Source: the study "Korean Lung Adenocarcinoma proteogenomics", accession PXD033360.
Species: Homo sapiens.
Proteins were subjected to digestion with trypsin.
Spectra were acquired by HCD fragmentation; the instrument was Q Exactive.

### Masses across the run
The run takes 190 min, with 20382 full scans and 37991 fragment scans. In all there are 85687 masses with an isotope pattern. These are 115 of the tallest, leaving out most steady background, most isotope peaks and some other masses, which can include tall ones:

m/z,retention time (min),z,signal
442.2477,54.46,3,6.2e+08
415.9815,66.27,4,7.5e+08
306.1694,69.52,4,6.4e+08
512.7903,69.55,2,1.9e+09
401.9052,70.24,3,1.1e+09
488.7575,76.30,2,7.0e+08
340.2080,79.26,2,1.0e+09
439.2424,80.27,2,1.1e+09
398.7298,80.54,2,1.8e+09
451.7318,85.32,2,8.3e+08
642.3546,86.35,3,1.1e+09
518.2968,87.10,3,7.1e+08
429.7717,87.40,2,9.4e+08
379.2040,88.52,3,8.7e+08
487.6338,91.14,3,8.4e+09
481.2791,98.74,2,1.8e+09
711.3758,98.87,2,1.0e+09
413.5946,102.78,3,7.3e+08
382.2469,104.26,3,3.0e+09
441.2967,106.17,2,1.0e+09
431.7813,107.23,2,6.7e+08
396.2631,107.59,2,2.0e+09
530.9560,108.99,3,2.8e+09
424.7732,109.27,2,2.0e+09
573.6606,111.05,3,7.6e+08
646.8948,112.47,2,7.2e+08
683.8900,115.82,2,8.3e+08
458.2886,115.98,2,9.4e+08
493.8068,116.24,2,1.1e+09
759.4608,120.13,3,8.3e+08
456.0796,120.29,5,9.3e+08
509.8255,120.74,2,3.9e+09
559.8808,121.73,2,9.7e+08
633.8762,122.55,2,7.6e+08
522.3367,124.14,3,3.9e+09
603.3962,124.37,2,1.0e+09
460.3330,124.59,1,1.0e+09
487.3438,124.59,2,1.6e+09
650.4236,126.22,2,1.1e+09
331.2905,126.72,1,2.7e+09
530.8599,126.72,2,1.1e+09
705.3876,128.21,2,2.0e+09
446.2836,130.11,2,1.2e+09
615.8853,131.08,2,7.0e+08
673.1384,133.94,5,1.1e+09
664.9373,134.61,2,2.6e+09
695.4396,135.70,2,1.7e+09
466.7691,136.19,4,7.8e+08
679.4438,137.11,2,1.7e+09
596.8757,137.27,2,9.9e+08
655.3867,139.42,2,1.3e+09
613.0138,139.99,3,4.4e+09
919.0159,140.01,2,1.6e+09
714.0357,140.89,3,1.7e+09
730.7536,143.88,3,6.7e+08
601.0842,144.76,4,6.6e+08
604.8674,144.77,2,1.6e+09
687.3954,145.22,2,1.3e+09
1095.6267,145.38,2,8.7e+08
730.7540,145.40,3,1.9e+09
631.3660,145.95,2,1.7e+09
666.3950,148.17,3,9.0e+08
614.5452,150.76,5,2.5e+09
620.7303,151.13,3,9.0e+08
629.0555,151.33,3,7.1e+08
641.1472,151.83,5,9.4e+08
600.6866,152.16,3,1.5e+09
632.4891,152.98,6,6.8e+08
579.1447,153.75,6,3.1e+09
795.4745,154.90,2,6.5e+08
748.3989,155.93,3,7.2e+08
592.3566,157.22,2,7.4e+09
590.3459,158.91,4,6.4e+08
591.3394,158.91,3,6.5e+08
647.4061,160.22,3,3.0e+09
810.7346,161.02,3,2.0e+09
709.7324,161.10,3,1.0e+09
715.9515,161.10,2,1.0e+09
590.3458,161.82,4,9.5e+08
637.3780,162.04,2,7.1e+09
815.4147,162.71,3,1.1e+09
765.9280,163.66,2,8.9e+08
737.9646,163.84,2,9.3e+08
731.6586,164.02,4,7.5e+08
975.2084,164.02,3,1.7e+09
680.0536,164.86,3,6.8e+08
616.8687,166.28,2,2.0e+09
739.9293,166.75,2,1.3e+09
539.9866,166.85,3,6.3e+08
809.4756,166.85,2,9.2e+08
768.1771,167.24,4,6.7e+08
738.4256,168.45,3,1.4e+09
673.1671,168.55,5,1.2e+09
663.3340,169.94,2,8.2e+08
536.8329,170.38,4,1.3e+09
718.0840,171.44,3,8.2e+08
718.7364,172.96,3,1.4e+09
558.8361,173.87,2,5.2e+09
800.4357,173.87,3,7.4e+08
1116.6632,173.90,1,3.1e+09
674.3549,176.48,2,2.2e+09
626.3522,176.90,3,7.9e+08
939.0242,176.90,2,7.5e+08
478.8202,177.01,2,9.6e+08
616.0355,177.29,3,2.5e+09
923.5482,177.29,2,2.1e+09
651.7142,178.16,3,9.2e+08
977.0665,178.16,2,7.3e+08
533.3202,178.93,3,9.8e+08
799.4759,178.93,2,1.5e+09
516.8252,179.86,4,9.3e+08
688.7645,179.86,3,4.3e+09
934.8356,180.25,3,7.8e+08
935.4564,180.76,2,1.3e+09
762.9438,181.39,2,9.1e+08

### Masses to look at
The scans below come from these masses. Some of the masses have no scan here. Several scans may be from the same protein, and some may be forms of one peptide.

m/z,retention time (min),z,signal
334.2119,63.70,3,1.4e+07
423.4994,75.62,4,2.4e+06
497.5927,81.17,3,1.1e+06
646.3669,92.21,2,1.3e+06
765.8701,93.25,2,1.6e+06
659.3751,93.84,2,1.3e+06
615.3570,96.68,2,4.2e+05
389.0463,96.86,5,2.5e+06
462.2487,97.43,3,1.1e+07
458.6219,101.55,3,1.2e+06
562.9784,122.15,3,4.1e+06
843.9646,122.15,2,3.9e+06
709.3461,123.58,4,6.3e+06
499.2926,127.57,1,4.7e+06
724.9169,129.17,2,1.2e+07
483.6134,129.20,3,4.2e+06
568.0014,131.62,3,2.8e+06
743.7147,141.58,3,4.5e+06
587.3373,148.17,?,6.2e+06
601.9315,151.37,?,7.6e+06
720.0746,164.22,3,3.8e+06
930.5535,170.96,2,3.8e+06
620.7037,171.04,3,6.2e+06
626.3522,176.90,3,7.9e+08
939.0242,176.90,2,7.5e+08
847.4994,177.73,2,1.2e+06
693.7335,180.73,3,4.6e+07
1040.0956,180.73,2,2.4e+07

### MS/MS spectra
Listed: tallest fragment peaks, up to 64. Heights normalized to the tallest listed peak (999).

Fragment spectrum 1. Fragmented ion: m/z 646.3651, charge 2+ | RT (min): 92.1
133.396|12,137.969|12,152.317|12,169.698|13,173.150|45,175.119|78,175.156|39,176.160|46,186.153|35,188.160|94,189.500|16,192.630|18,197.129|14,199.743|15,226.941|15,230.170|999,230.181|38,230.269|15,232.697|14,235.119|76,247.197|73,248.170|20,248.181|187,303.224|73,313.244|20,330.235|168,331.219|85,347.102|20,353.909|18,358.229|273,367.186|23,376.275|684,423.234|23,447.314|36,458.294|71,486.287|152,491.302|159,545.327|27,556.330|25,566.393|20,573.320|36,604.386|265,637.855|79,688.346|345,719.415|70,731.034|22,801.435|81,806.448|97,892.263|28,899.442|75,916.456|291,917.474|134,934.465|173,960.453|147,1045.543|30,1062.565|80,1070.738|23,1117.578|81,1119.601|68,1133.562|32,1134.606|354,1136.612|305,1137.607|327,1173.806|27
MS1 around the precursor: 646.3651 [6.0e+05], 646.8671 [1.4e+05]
Best candidate: (tmt)-QQSDLDK(tmt) [confident]
Source protein: NADP-dependent malic enzyme, mitochondrial (ME3, Q16798)
Explained peaks: intact tag 230.170 | y1 376.275 | b4 688.346 | b6 916.456 | b1 358.229 | y3 604.386 | a1 330.235 | y2 491.302 | b2 486.287 | y6-NH3 917.474 | y5 806.448 | b5 801.435 | parent-NH3²⁺ 637.855 | a2 458.294 | y4 719.415 | b3 573.320 | a3 545.327

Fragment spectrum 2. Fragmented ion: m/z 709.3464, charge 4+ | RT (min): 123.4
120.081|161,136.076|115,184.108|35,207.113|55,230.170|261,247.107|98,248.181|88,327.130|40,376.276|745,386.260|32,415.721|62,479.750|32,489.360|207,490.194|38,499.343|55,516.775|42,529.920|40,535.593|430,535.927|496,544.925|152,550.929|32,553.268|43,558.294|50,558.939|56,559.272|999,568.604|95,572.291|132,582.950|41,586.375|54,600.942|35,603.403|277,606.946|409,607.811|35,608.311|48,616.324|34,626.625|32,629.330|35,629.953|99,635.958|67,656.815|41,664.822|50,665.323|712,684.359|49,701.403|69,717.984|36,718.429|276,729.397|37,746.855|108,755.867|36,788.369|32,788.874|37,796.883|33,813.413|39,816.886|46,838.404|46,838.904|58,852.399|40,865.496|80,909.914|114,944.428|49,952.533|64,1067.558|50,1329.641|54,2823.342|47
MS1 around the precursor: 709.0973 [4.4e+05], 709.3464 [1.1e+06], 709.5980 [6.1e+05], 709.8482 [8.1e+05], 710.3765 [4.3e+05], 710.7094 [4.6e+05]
Best candidate: (tmt)-ERWEQGQADYM(ox)GADSFDNIK(tmt) [fairly confident]
Source protein: Glycogenin-1 (GYG1, P46976)
Explained peaks: y1 376.276 | b9²⁺ 665.323 | y3 603.403 | y4 718.429 | intact tag 230.170 | y2 489.360 | imm F 120.081 | b7²⁺ 572.291 | imm Y 136.076 | b10²⁺ 746.855 | y5 865.496 | y6 952.533 | b4²⁺ 415.721 | b9 1329.641 | y3-NH3 586.375 | y7 1067.558 | b8²⁺+i 608.311 | b9-NH3²⁺ 656.815 | b4-NH3 813.413 | b8²⁺ 607.811 | b5²⁺ 479.750

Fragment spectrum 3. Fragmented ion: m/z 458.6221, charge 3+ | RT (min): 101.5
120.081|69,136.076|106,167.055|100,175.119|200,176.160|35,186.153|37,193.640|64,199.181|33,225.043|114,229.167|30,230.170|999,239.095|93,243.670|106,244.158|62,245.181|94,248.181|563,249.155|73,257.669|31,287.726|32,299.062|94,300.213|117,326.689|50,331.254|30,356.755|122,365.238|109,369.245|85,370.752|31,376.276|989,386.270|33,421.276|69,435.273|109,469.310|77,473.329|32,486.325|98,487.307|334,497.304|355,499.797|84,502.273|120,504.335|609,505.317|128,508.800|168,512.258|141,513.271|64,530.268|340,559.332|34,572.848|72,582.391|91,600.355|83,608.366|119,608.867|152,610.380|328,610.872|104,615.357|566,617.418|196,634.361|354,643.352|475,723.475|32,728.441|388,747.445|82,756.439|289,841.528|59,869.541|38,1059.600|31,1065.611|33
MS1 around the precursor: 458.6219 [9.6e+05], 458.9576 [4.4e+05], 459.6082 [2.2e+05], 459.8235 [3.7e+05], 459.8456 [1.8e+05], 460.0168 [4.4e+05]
Best candidate: (tmt)-RQLLEEK(tmt) [tentative]; alternatively (tmt)-RQLIEEK(tmt) [tentative]
Source protein: Nesprin-1 (SYNE1, Q8NF91) (or a close relative)
Explained peaks for the first candidate: intact tag 230.170 | y1 376.276 | b2-NH3 497.304 | y3 634.361 | y2-H2O 487.307 | y2 505.317 | b5²⁺ 435.273 | b6²⁺ 499.797 | y4 747.445 | b2-NH3²⁺ 249.155 | b1²⁺ 193.640 | y2-H2O²⁺ 244.158 | b5 869.541 | b1 386.270 | b4-NH3 723.475 | b2²⁺ 257.669 | b4²⁺ 370.752

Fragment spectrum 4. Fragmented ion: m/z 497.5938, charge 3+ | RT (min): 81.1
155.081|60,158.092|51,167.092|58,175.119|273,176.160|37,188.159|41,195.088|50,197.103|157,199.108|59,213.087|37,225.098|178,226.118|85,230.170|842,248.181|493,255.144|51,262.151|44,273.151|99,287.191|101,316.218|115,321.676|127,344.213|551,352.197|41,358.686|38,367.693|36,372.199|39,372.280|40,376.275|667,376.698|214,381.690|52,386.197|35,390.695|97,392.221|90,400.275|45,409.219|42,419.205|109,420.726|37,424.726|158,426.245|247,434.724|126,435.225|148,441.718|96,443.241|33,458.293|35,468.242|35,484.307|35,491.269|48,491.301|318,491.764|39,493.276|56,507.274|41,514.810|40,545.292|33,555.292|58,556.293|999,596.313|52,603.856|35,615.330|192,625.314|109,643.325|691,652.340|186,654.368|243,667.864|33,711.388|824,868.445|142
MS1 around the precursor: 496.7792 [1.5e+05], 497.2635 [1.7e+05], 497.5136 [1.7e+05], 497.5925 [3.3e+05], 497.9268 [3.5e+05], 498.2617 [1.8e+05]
Best candidate: (tmt)-NPDSHGYDK(tmt) [confident]
Source protein: NADH dehydrogenase [ubiquinone] 1 beta subcomplex subunit 11, mitochondrial (NDUFB11, Q9NX14)
Explained peaks: b3 556.293 | intact tag 230.170 | y4 711.388 | b4 643.325 | y1 376.275 | b1 344.213 | y2 491.301 | y3 654.368 | a4 615.330 | internal SH 225.098 | y5²⁺ 424.726 | internal SH-CO 197.103 | a1 316.218 | b4-H2O 625.314 | b6²⁺ 419.205 | b5²⁺ 390.695 | internal HG-CO 167.092 | b5-H2O²⁺ 381.690 | internal HG 195.088 | internal PD 213.087 | y6²⁺ 468.242

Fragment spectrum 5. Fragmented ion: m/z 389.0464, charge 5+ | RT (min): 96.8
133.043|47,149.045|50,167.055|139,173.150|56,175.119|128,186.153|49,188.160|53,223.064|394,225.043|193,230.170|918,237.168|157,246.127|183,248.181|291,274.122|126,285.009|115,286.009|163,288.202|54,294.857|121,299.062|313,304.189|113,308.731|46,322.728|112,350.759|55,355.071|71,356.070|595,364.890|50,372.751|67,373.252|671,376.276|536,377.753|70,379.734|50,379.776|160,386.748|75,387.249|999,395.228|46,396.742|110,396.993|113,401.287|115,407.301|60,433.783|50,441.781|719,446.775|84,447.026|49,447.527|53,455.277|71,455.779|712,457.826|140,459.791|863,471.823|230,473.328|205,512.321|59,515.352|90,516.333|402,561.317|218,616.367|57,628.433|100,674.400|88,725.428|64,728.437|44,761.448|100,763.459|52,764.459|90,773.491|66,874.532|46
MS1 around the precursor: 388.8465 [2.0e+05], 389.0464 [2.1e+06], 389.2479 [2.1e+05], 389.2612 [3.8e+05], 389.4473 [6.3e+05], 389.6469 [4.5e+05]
Best candidate: (tmt)-K(tmt)GEHIC(cam)LIRK(tmt) [confident]
Source protein: Vinexin (SORBS3, O60504)
Explained peaks: b3²⁺ 387.249 | intact tag 230.170 | y5²⁺ 459.791 | b4²⁺ 455.779 | y1 376.276 | y6²⁺ 516.333 | y4²⁺ 379.776 | b4³⁺ 304.189 | b2²⁺ 322.728 | y3-NH3 628.433 | y2-NH3 515.352 | b4-H2O²⁺ 446.775 | b3 773.491 | b5²⁺ 512.321 | imm C(cam) 133.043 | b6³⁺ 395.228

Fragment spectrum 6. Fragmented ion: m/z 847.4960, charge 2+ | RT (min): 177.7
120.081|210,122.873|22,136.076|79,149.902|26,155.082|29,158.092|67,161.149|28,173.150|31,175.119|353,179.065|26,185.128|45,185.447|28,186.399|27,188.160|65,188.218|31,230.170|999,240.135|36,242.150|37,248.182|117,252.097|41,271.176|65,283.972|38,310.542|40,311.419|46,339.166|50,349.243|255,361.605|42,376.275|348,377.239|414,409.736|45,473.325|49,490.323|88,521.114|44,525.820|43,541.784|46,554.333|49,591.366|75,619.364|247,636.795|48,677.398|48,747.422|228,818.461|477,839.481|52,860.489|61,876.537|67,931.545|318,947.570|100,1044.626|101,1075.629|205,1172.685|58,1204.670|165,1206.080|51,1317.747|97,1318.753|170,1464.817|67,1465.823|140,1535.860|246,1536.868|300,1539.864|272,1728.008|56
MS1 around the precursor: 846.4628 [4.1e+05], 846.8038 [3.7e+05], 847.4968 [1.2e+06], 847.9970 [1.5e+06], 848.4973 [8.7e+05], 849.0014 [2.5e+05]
Best candidate: (tmt)-FLEQALIQYALR [confident]
Source protein: Serine--tRNA ligase, cytoplasmic (SARS1, P49591)
Explained peaks: intact tag 230.170 | b5 818.461 | b1 377.239 | y1 175.119 | b6 931.545 | a1 349.243 | b3 619.364 | b4 747.422 | imm F 120.081 | y9 1075.629 | y10 1204.670 | b7 1044.626 | y8 947.570 | y11 1317.747 | b2 490.323 | imm Y 136.076 | a3 591.366 | y7 876.537 | y1-NH3 158.092 | y2-NH3 271.176 | b8 1172.685 | internal AL 185.128 | internal IQ 242.150

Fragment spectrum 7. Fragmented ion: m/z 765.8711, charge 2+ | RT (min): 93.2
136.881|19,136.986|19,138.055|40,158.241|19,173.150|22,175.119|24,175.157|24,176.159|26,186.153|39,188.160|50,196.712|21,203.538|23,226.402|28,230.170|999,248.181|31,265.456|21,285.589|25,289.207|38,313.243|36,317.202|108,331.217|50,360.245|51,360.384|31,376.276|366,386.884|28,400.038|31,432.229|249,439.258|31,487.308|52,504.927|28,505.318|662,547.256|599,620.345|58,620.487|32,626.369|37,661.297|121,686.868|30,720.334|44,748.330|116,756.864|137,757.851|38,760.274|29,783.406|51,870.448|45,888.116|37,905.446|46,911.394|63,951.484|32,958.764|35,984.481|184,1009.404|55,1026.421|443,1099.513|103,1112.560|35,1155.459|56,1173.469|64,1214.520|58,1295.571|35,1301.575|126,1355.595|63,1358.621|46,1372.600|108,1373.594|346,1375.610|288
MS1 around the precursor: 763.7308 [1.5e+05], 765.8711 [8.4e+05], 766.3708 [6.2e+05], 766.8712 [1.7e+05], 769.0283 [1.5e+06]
Best candidate: (tmt)-SDDNSYDEK(tmt) [confident]
Source protein: Serine--tRNA ligase, cytoplasmic (SARS1, P49591)
Explained peaks: intact tag 230.170 | y2 505.318 | b3 547.256 | b7 1026.421 | y1 376.276 | b2 432.229 | y6 984.481 | parent-H2O²⁺ 756.864 | b4 661.297 | b5 748.330 | b1 317.202 | y7 1099.513 | b6 911.394 | y3 620.345 | b8 1155.459 | y2-H2O 487.308 | y4 783.406 | y5 870.448 | a5 720.334 | a1 289.207

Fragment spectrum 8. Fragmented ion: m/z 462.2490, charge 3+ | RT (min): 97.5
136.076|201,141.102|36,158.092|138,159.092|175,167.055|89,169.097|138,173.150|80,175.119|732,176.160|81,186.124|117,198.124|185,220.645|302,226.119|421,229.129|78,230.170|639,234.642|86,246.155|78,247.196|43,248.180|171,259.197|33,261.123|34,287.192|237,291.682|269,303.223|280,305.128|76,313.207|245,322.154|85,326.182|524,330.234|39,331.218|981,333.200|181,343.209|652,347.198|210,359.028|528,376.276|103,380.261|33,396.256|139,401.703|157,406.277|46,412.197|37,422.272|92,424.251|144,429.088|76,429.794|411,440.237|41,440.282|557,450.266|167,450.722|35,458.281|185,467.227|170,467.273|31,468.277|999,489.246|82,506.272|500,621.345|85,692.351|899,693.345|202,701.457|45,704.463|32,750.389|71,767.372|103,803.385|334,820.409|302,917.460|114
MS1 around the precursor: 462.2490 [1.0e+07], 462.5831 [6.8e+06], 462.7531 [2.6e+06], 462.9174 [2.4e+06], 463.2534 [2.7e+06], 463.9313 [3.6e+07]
Best candidate: (tmt)-THPQWYPAR [confident]
Source protein: Very-long-chain enoyl-CoA reductase (TECR, Q9NZ01)
Explained peaks: b2 468.277 | b1 331.218 | y5 692.351 | y1 175.119 | y3 343.209 | intact tag 230.170 | a2 440.282 | y3-NH3 326.182 | y4 506.272 | internal PQ 226.119 | y6-NH3 803.385 | y6 820.409 | a1 303.223 | b4²⁺ 347.198 | imm Y 136.076 | internal PQ-CO 198.124 | imm W 159.092 | b2-H2O 450.266 | internal PA 169.097 | y1-NH3 158.092 | y7 917.460 | b2²⁺ 234.642 | y4-NH3 489.246 | y2 246.155 | y2-NH3 229.129 | b5²⁺ 440.237 | internal PQW 412.197 | internal PA-CO 141.102 | y7-NH3²⁺ 450.722 | internal YP 261.123

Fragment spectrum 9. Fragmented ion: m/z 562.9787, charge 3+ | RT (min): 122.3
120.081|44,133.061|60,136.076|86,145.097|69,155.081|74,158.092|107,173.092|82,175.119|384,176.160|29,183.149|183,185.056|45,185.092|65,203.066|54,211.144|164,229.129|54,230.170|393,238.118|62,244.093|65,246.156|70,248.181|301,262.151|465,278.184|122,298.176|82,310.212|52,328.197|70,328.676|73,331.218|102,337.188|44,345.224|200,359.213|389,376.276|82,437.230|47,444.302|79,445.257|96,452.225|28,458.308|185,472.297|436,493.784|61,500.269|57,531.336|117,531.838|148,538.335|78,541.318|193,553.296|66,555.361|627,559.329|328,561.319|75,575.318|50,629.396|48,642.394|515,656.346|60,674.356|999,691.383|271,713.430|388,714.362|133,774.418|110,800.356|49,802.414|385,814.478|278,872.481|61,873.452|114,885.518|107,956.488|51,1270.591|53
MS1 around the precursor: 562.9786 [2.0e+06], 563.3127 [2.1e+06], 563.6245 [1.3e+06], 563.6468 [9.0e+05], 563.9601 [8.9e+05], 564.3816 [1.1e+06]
Best candidate: (tmt)-ELSDQATASPIVAR [confident]
Source protein: WD repeat-containing protein 44 (WDR44, Q5JSH3)
Explained peaks: b4 674.356 | y5 555.361 | y6 642.394 | b2 472.297 | intact tag 230.170 | b1 359.213 | y7 713.430 | b5 802.414 | y1 175.119 | b3 559.329 | y8 814.478 | y3 345.224 | b3-H2O 541.318 | y4 458.308 | internal PI-CO 183.149 | internal PI 211.144 | y5²⁺ 278.184 | a3 531.336 | b6 873.452 | a5 774.418 | y1-NH3 158.092 | y9 885.518 | a1 331.218 | internal SPI 298.176 | internal AT 173.092 | a2 444.302 | y5-NH3 538.335 | internal AT-H2O 155.081 | y2 246.156 | y3-NH3 328.197 | internal AT-CO 145.097 | internal DQ 244.093 | internal SP 185.092 | b4-H2O 656.346 | y2-NH3 229.129 | internal SD 203.066 | internal PIV 310.212 | b7-H2O 956.488 | internal SD-H2O 185.056

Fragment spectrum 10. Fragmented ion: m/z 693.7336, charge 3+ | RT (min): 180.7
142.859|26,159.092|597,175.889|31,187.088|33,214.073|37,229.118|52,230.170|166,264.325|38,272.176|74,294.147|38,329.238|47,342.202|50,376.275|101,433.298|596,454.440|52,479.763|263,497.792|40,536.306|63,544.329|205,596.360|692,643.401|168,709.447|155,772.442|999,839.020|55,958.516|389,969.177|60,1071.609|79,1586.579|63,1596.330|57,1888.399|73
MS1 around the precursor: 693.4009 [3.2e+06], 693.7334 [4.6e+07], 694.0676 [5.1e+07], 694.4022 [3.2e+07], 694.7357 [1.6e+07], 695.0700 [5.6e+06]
Best candidate: (tmt)-VTNVEWLLDALYGK(tmt) [confident]
Source protein: Apoptosis-associated speck-like protein containing a CARD (PYCARD, Q9ULZ3)
Explained peaks: b5 772.442 | y3 596.360 | imm W 159.092 | y2 433.298 | b6 958.516 | b3 544.329 | b4 643.401 | intact tag 230.170 | y4 709.447 | y1 376.275 | b7 1071.609 | internal VE 229.118 | internal LLD 342.202 | b1 329.238

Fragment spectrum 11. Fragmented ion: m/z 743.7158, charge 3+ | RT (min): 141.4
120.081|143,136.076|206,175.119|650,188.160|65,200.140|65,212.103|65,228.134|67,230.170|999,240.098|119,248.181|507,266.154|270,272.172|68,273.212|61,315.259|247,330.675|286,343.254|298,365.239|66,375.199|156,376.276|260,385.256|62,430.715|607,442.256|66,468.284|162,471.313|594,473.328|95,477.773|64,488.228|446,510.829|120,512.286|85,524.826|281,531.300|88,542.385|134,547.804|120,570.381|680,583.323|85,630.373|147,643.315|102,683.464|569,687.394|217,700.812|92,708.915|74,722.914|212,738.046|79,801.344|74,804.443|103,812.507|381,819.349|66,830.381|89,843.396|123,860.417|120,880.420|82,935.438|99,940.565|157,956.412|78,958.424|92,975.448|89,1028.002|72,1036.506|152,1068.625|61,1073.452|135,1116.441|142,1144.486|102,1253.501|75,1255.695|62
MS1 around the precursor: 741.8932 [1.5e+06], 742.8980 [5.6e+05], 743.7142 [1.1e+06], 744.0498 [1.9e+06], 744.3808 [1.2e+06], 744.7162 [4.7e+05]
Best candidate: (tmt)-IQVLQ(deam)QQADDAEERAER [confident]
Source protein: Isoform 2 of Tropomyosin alpha-3 chain (TPM3, P06753-2) (or a close relative)
Explained peaks: intact tag 230.170 | b3 570.381 | y1 175.119 | y7²⁺ 430.715 | b2 471.313 | b4 683.464 | y8²⁺ 488.228 | b5 812.507 | b1 343.254 | y5²⁺ 330.675 | y4²⁺ 266.154 | a1 315.259 | b6 940.565 | y3 375.199 | y9-NH3 1073.452 | a3 542.385 | y7-NH3 843.396 | y7 860.417 | y10-NH3 1144.486 | y5-NH3 643.315 | y16-NH3²⁺ 935.438 | y12-NH3²⁺ 700.812 | y8-NH3 958.424 | y14²⁺ 830.381 | y8 975.448 | y4 531.300 | parent-NH3³⁺ 738.046 | internal QV 228.134 | internal QV-CO 200.140 | b7 1068.625

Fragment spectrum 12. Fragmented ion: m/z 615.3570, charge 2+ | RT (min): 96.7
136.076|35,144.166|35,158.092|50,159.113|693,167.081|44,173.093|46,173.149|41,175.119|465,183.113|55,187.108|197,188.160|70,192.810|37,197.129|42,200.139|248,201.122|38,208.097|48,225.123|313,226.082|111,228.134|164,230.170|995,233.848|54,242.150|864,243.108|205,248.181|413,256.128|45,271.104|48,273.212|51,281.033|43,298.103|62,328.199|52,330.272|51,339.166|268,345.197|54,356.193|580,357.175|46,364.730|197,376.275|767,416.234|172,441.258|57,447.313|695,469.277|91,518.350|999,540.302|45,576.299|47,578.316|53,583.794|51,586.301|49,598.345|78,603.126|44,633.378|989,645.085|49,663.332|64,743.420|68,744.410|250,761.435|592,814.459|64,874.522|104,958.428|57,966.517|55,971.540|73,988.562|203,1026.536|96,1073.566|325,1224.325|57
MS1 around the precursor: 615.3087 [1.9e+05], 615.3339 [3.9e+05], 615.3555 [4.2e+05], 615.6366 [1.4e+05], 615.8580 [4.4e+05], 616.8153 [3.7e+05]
Best candidate: LQNLQDAAK(tmt) [confident]
Source protein: Nesprin-1 (SYNE1, Q8NF91)
Explained peaks: y3 518.350 | intact tag 230.170 | y4 633.378 | b2 242.150 | y1 376.275 | y2 447.313 | y5 761.435 | b3 356.193 | b2-NH3 225.123 | b3-NH3 339.166 | y5-NH3 744.410 | internal NL-CO 200.139 | internal QN 243.108 | y7 988.562 | internal NL 228.134 | y6 874.522 | b4 469.277 | y7-NH3 971.540 | y5-H2O 743.420 | a3 328.199 | internal LQD 357.175

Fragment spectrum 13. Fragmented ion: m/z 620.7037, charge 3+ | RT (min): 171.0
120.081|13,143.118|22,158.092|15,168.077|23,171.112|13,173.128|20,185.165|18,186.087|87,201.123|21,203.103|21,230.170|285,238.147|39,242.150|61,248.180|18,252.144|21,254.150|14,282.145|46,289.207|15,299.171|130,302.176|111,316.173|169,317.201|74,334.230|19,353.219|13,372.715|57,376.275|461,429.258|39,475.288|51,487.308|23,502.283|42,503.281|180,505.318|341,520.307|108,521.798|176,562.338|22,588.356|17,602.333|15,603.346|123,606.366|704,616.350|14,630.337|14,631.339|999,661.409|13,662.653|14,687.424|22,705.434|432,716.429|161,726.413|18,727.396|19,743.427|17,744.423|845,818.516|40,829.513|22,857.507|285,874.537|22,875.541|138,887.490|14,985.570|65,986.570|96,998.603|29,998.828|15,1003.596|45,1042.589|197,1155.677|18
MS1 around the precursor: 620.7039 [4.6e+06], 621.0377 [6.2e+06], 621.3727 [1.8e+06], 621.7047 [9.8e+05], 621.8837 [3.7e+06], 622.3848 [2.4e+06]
Best candidate: (tmt)-SWQILQGLVTEK(tmt) [confident]
Source protein: Nesprin-1 (SYNE1, Q8NF91)
Explained peaks: b3 631.339 | b4 744.423 | y3 606.366 | y1 376.275 | y4 705.434 | y2 505.318 | intact tag 230.170 | b5 857.507 | b7 1042.589 | b2 503.281 | a4 716.429 | y6 875.541 | internal LQG 299.171 | a3 603.346 | y7-NH3 986.570 | internal QG 186.087 | b1 317.201 | b6 985.570 | internal QI 242.150 | a2 475.288 | y7 1003.596 | y5 818.516 | y2-H2O 487.308 | internal GL-CO 143.118 | y4-H2O 687.424 | a5 829.513 | internal VT 201.123 | internal VT-CO 173.128 | b4-NH3 727.396 | b4-H2O 726.413 | b8 1155.677 | y3-H2O 588.356 | a1 289.207 | internal QG-CO 158.092 | y4²⁺ 353.219 | internal GL 171.112

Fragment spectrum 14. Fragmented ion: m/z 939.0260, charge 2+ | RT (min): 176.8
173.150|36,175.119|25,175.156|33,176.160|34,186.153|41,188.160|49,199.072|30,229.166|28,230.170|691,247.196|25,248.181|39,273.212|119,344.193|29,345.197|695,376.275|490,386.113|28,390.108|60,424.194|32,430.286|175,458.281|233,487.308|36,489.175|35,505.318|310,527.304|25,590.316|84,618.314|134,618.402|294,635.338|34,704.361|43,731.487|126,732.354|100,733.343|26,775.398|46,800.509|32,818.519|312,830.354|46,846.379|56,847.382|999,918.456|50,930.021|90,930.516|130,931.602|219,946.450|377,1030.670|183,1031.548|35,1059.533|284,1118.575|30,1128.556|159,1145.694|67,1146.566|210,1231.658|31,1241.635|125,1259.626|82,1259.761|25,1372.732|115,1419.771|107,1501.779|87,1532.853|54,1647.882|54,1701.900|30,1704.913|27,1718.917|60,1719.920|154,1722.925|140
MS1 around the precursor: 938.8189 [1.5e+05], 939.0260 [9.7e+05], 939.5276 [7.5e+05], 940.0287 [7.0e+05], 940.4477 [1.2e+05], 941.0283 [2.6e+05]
Best candidate: (tmt)-DIC(cam)NDVLSLLEK(tmt) [confident]
Source protein: 14-3-3 protein zeta/delta (YWHAZ, P63104)
Explained peaks: b5 847.382 | b1 345.197 | intact tag 230.170 | y1 376.275 | b6 946.450 | y5 818.519 | y2 505.318 | y3 618.402 | b7 1059.533 | b2 458.281 | y6 931.602 | b8 1146.566 | y7 1030.670 | a2 430.286 | b8-H2O 1128.556 | b3 618.314 | parent-NH3²⁺ 930.516 | y4 731.487 | b9-H2O 1241.635 | b10 1372.732 | y10 1419.771 | b4 732.354 | parent-H2O²⁺ 930.021 | b11 1501.779 | a3 590.316 | y8 1145.694 | internal C(cam)ND 390.108 | y11 1532.853 | a6 918.456 | b5-NH3 830.354 | a4 704.361 | y2-H2O 487.308 | internal C(cam)NDV 489.175 | y5-H2O 800.509 | a8 1118.575

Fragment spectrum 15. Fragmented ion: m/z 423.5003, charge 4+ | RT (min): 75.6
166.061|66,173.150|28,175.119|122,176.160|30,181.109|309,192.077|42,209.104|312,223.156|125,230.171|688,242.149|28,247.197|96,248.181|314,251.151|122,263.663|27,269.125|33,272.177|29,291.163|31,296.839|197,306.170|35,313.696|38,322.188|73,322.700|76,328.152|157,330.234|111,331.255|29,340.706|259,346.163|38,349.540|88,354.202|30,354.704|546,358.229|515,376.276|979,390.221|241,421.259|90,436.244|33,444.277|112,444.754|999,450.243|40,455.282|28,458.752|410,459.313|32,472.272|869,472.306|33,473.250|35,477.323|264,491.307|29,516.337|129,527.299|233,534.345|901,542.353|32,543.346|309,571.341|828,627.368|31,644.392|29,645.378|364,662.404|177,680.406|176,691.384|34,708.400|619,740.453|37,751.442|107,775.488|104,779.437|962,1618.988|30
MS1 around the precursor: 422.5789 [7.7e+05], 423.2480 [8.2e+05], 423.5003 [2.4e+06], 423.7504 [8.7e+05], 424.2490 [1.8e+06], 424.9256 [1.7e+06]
Best candidate: (tmt)-QNVHAHLQGTK(tmt) [confident]
Source protein: Nesprin-1 (SYNE1, Q8NF91)
Explained peaks: y1 376.276 | b5 779.437 | y3 534.345 | b2 472.272 | b3 571.341 | intact tag 230.171 | b4 708.400 | b4²⁺ 354.704 | b1 358.229 | b6²⁺ 458.752 | y4-NH3 645.378 | internal HA 209.104 | a3 543.346 | internal HA-CO 181.109 | y2 477.323 | b5²⁺ 390.221 | y4 662.404 | a4 680.406 | y3-H2O 516.337 | internal HL-CO 223.156 | internal HL 251.151 | a2 444.277 | a1 330.234 | a5 751.442 | y5 775.488 | y4-H2O²⁺ 322.700 | internal AHL 322.188 | b6-NH3²⁺ 450.243 | internal HAH 346.163 | b6³⁺ 306.170 | y2-H2O 459.313 | y4-H2O 644.392 | internal LQ 242.149

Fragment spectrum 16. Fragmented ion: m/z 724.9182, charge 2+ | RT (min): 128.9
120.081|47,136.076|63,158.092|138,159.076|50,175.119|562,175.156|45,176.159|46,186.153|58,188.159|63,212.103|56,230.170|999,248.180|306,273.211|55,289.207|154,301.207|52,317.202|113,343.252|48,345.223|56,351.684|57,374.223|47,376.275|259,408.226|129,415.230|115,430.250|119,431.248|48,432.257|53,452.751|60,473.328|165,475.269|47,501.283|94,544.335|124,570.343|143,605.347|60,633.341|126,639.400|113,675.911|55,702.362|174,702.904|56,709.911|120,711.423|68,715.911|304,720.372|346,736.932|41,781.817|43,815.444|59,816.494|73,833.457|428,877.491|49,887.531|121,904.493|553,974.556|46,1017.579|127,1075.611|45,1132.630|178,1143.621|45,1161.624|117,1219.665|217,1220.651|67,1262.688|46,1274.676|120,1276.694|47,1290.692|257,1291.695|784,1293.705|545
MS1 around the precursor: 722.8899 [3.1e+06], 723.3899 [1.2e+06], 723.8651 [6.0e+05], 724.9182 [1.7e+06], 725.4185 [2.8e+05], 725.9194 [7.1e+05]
Best candidate: (tmt)-SGTSASLAISGLR [confident]
Source protein: Immunoglobulin lambda variable 1-47 (IGLV1-47, P01700)
Explained peaks: intact tag 230.170 | y1 175.119 | b8 904.493 | b7 833.457 | b6 720.372 | parent-H2O²⁺ 715.911 | y12 1132.630 | b6-H2O 702.362 | a1 289.207 | y1-NH3 158.092 | b9 1017.579 | b5 633.341 | y9 887.531 | b11 1161.624 | y4-NH3 415.230 | b1 317.202 | y8 816.494 | a5 605.347 | b7-H2O 815.444 | y3 345.223 | y4 432.257 | internal GT 159.076 | b2 374.223 | b3 475.269 | y10 974.556 | y11 1075.611 | b11-H2O 1143.621

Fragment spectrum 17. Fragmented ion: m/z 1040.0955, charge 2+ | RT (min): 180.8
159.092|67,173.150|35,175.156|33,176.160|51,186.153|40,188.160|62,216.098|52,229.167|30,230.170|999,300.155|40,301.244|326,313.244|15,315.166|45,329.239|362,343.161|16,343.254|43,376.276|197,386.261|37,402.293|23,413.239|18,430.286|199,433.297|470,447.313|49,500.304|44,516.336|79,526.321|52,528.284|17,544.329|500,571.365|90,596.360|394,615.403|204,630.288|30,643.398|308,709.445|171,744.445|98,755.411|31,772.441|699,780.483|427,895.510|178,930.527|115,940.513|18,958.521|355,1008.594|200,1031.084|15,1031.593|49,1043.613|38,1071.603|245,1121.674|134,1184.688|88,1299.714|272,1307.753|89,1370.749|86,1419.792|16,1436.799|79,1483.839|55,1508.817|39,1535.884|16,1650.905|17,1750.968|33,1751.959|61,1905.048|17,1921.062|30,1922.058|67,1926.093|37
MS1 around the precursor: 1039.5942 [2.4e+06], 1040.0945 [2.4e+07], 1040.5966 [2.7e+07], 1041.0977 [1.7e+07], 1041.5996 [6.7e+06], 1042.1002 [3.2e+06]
Same neutral mass as scan 10, at another charge and at about the same time. Recurring here: scan 10's b4, b5, b6, b7, y1, y2, y3 and y4.
Best candidate: (tmt)-VTNVEWLLDALYGK(tmt) [confident]
Source protein: Apoptosis-associated speck-like protein containing a CARD (PYCARD, Q9ULZ3)
Explained peaks: intact tag 230.170 | b5 772.441 | b3 544.329 | y2 433.297 | y5 780.483 | y3 596.360 | b1 329.239 | b6 958.521 | a1 301.244 | b4 643.398 | b9 1299.714 | b7 1071.603 | a4 615.403 | y7 1008.594 | b2 430.286 | y1 376.276 | y6 895.510 | y4 709.445 | y8 1121.674 | a6 930.527 | a5 744.445 | y9 1307.753 | b8 1184.688 | b10 1370.749 | a3 516.336 | y10 1436.799 | imm W 159.092 | y13+i 1751.959 | b11 1483.839 | b3-H2O 526.321 | internal TN 216.098 | parent-NH3²⁺ 1031.593 | internal TNV 315.166 | internal LDA 300.155 | a7 1043.613 | y13 1750.968 | b5-NH3 755.411 | a2 402.293 | internal LLDA 413.239 | b6-H2O 940.513 | internal VEWL 528.284 | internal NVE 343.161 | parent-H2O²⁺ 1031.084

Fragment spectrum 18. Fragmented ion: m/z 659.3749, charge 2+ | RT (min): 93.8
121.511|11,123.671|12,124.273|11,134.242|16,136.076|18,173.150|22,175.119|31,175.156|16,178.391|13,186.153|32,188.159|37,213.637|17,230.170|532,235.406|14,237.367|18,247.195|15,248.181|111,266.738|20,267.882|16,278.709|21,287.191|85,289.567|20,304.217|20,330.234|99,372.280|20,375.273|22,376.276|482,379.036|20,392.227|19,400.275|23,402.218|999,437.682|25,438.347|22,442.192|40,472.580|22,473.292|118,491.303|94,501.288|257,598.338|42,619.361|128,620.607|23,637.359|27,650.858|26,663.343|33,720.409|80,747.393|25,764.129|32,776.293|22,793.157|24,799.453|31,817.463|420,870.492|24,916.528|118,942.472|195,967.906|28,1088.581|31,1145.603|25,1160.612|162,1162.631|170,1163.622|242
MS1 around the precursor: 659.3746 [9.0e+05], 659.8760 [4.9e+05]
Best candidate: (tmt)-GDVPTQDK(tmt) [confident]
Source protein: Nesprin-1 (SYNE1, Q8NF91)
Explained peaks: b2 402.218 | intact tag 230.170 | y1 376.276 | y5 817.463 | b3 501.288 | b7 942.472 | y3 619.361 | a3 473.292 | y6 916.528 | y2 491.303 | b1 287.191 | y4 720.409 | b4 598.338 | internal PTQD 442.192 | y5-H2O 799.453 | parent-NH3²⁺ 650.858

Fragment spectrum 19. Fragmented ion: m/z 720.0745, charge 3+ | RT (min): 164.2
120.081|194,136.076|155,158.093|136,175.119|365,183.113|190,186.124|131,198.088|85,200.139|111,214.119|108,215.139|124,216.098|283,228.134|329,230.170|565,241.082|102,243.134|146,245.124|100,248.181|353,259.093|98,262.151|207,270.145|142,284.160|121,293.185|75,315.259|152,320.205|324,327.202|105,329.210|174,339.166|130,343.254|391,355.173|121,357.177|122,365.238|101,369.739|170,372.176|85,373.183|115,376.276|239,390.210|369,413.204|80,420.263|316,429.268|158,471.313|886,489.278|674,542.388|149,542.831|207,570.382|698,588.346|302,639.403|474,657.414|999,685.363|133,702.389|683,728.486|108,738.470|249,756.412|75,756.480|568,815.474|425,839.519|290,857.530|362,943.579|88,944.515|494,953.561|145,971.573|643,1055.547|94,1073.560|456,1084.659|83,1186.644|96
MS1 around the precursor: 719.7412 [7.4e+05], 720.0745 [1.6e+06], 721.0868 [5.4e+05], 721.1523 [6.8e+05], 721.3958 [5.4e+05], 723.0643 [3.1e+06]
Best candidate: (tmt)-IQVSVTNLEELNVVQSR via the M+1 peak [confident]
Source protein: Nesprin-1 (SYNE1, Q8NF91)
Explained peaks: b4 657.414 | b2 471.313 | b3 570.382 | y6 702.389 | y4 489.278 | b7 971.573 | b5 756.480 | intact tag 230.170 | y8 944.515 | b4-H2O 639.403 | y9 1073.560 | y7 815.474 | b1 343.254 | y3 390.210 | y1 175.119 | b6 857.530 | internal QV 228.134 | y5 588.346 | b6-H2O 839.519 | internal TN 216.098 | b5-H2O 738.470 | y2 262.151 | a1 315.259 | a3 542.388 | internal LE 243.134 | b7-H2O 953.561 | y1-NH3 158.093 | y6-NH3 685.363 | internal NV-CO 186.124 | internal NLE-H2O 339.166 | internal LE-CO 215.139 | internal NLE 357.177 | y3-NH3 373.183 | internal QV-CO 200.139 | internal NV 214.119 | a5 728.486 | internal LNV 327.202 | internal EE-H2O 241.082 | y2-NH3 245.124 | internal EE 259.093 | y10 1186.644 | y9-H2O 1055.547 | a7 943.579 | internal LEE 372.176 | internal TN-H2O 198.088 | b8 1084.659

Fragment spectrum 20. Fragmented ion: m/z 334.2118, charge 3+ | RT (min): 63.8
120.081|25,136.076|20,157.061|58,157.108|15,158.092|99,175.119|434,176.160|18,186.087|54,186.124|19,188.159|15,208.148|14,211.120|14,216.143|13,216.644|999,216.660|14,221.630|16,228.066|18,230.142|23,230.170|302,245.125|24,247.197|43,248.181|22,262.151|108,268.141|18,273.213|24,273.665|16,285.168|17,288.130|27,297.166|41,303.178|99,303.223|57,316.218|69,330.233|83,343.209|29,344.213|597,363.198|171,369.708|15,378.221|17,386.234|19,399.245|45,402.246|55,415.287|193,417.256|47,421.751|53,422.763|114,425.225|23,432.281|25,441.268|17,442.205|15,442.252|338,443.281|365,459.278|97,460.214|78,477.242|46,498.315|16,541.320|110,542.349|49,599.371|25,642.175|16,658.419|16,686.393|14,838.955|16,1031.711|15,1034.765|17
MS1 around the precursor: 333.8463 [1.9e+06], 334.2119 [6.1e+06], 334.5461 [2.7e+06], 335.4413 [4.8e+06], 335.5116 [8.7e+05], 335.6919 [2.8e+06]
Best candidate: (tmt)-NVVGARR [leaning]
Source protein: 14-3-3 protein zeta/delta (YWHAZ, P63104) (or a close relative), if the peptide is right
Explained peaks: b1 344.213 | y1 175.119 | b2 443.281 | y4-NH3 442.252 | intact tag 230.170 | a2 415.287 | y5-NH3 541.320 | y1-NH3 158.092 | y4 459.278 | a1 316.218 | b3 542.349 | b4 599.371 | y4²⁺ 230.142 | y4-H2O 441.268 | internal GAR 285.168 | y4-NH3²⁺ 221.630 | y1-H2O 157.108

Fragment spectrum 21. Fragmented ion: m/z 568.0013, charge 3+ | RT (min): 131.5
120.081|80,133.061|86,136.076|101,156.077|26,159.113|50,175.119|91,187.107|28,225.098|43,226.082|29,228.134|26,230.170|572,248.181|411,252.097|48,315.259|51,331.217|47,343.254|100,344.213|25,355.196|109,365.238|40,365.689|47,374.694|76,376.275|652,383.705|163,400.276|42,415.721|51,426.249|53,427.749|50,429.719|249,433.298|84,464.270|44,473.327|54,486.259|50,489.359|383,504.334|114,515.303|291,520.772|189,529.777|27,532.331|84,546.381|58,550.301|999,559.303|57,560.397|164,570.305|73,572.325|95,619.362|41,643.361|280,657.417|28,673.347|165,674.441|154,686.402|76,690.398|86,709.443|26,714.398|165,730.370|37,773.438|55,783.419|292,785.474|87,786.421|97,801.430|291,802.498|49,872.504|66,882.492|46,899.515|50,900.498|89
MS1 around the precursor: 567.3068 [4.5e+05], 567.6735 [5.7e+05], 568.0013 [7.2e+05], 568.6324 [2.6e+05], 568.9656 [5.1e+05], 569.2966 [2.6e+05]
Best candidate: (tmt)-IGDQASVQNALK(tmt) [confident]
Source protein: Nesprin-1 (SYNE1, Q8NF91)
Explained peaks: y1 376.275 | intact tag 230.170 | y2 489.359 | b6-H2O 783.419 | b6 801.430 | b3 515.303 | b4 643.361 | b5 714.398 | y3 560.397 | y4 674.441 | b1 343.254 | b7 900.498 | y5-NH3 785.474 | a5 686.402 | a7 872.504 | a6 773.438 | a1 315.259 | y5 802.498 | b7-H2O 882.492 | b2 400.276 | y4-NH3 657.417

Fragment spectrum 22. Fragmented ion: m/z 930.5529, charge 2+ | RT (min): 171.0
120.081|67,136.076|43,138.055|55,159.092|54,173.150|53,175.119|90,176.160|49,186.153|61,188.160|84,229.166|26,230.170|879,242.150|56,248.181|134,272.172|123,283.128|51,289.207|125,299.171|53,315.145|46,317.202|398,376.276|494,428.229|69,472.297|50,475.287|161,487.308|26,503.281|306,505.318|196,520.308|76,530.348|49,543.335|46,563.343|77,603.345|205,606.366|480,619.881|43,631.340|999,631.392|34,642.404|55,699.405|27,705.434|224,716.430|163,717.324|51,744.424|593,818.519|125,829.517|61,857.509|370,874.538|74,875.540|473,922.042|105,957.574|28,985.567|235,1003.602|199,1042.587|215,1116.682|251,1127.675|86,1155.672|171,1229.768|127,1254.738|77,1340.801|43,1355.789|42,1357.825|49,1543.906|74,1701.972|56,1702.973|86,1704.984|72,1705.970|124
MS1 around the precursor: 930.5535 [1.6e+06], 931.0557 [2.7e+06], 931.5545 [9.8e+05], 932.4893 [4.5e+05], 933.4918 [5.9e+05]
The same neutral mass as scan 13, at another charge and at about the same time. The peaks in common include that scan's b8, y1, y2, y3, y4, y5, y6 and y7.
Best candidate: (tmt)-SWQILQGLVTEK(tmt) [confident]
Source protein: Nesprin-1 (SYNE1, Q8NF91)
Explained peaks: b3 631.340 | intact tag 230.170 | b4 744.424 | y1 376.276 | y3 606.366 | y6 875.540 | b1 317.202 | b5 857.509 | b2 503.281 | y8 1116.682 | b6 985.567 | y4 705.434 | b7 1042.587 | a3 603.345 | y7 1003.602 | y2 505.318 | b8 1155.672 | a4 716.430 | a2 475.287 | y9 1229.768 | y5 818.519 | a1 289.207 | parent-NH3²⁺ 922.042 | a8 1127.675 | b9 1254.738 | y11 1543.906 | internal WQI 428.229 | a5 829.517 | internal QI 242.150 | imm W 159.092 | internal LQG 299.171 | y10 1357.825 | internal WQ 315.145 | y10-NH3 1340.801 | b10 1355.789 | a6 957.574 | y2-H2O 487.308

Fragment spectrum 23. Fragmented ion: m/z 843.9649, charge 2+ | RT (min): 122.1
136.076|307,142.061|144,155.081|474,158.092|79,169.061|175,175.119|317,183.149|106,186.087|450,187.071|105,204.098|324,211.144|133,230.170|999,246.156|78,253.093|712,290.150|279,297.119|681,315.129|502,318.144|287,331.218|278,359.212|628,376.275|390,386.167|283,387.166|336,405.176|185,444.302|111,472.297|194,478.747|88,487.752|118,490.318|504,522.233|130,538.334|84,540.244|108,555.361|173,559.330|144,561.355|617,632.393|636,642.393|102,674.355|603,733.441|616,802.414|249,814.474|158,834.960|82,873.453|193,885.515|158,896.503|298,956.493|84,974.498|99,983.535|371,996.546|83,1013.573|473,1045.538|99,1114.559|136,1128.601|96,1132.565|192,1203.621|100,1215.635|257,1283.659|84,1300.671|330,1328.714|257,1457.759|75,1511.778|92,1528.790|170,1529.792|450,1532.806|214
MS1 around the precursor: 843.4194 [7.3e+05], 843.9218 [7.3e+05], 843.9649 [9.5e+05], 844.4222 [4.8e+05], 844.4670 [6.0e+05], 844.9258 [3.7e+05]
Same neutral mass as scan 9, in a different charge state and at about the same time. The peaks in common include scan 9's b5, b6, y1, y2, y5, y6, y8 and y9.
Best candidate: (tmt)-ELSDQATASPIVAR [confident]
Source protein: WD repeat-containing protein 44 (WDR44, Q5JSH3)
Explained peaks: intact tag 230.170 | b1 359.212 | b4 674.355 | internal DQA 315.129 | y10 1013.573 | y1 175.119 | a1 331.218 | y12 1215.635 | y13 1328.714 | b5 802.414 | b2 472.297 | b6 873.453 | b9 1132.565 | y5 555.361 | y8 814.474 | y9 885.515 | b3 559.330 | b9-H2O 1114.559 | a2 444.302 | y6 642.393 | b8 1045.538 | b7 974.498 | y11 1128.601 | b7-H2O 956.493 | y5-NH3 538.334 | y10-NH3 996.546 | parent-H2O²⁺ 834.960 | y1-NH3 158.092 | y2 246.156

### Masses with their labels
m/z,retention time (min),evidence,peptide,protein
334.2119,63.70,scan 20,(tmt)-NVVGARR (uncertain),"YWHAZ (or a close relative), if the peptide is right"
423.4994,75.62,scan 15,(tmt)-QNVHAHLQGTK(tmt),SYNE1
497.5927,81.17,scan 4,(tmt)-NPDSHGYDK(tmt),NDUFB11
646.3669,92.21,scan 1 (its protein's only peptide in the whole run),(tmt)-QQSDLDK(tmt),ME3 (rests on one peptide)
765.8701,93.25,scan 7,(tmt)-SDDNSYDEK(tmt),SARS1
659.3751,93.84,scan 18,(tmt)-GDVPTQDK(tmt),SYNE1
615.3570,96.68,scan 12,LQNLQDAAK(tmt),SYNE1
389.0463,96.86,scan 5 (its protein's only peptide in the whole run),(tmt)-K(tmt)GEHIC(cam)LIRK(tmt),SORBS3 (rests on one peptide)
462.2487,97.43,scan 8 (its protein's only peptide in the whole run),(tmt)-THPQWYPAR,TECR (rests on one peptide)
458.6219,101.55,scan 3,(tmt)-RQLLEEK(tmt) (I or L uncertain),SYNE1 (or a close relative)
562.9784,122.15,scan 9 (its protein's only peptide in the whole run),(tmt)-ELSDQATASPIVAR,WDR44 (rests on one peptide)
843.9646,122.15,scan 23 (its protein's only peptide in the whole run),(tmt)-ELSDQATASPIVAR,WDR44 (rests on one peptide)
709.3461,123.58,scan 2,(tmt)-ERWEQGQADYM(ox)GADSFDNIK(tmt),GYG1
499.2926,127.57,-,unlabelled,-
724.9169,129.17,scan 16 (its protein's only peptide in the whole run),(tmt)-SGTSASLAISGLR,IGLV1-47 (rests on one peptide)
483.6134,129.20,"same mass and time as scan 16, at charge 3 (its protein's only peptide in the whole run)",(tmt)-SGTSASLAISGLR,IGLV1-47 (rests on one peptide)
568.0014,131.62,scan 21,(tmt)-IGDQASVQNALK(tmt),SYNE1
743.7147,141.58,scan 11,(tmt)-IQVLQ(deam)QQADDAEERAER,TPM3 (or a close relative)
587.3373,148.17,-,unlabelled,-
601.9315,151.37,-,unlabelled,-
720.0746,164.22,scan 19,(tmt)-IQVSVTNLEELNVVQSR via the M+1 peak,SYNE1
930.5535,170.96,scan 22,(tmt)-SWQILQGLVTEK(tmt),SYNE1
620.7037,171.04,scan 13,(tmt)-SWQILQGLVTEK(tmt),SYNE1
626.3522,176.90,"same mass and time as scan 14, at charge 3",(tmt)-DIC(cam)NDVLSLLEK(tmt),YWHAZ
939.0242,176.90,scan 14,(tmt)-DIC(cam)NDVLSLLEK(tmt),YWHAZ
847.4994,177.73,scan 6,(tmt)-FLEQALIQYALR,SARS1
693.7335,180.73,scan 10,(tmt)-VTNVEWLLDALYGK(tmt),PYCARD
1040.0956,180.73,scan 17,(tmt)-VTNVEWLLDALYGK(tmt),PYCARD

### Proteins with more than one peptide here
- Scans 3, 12, 13, 15, 18, 19, 21 and 22: 7 peptides of Nesprin-1 (SYNE1, Q8NF91). These scans cover residues 4004-4014, 4336-4352, 5624-5632, 6065-6071, 6341-6348, 7002-7013 and 7051-7062 of its 8797 residues. 1 of the peptides could also come from a close relative.
- Scans 6 and 7: 2 peptides of Serine--tRNA ligase, cytoplasmic (SARS1, P49591). These scans cover residues 202-213 and 258-266 of its 514 residues.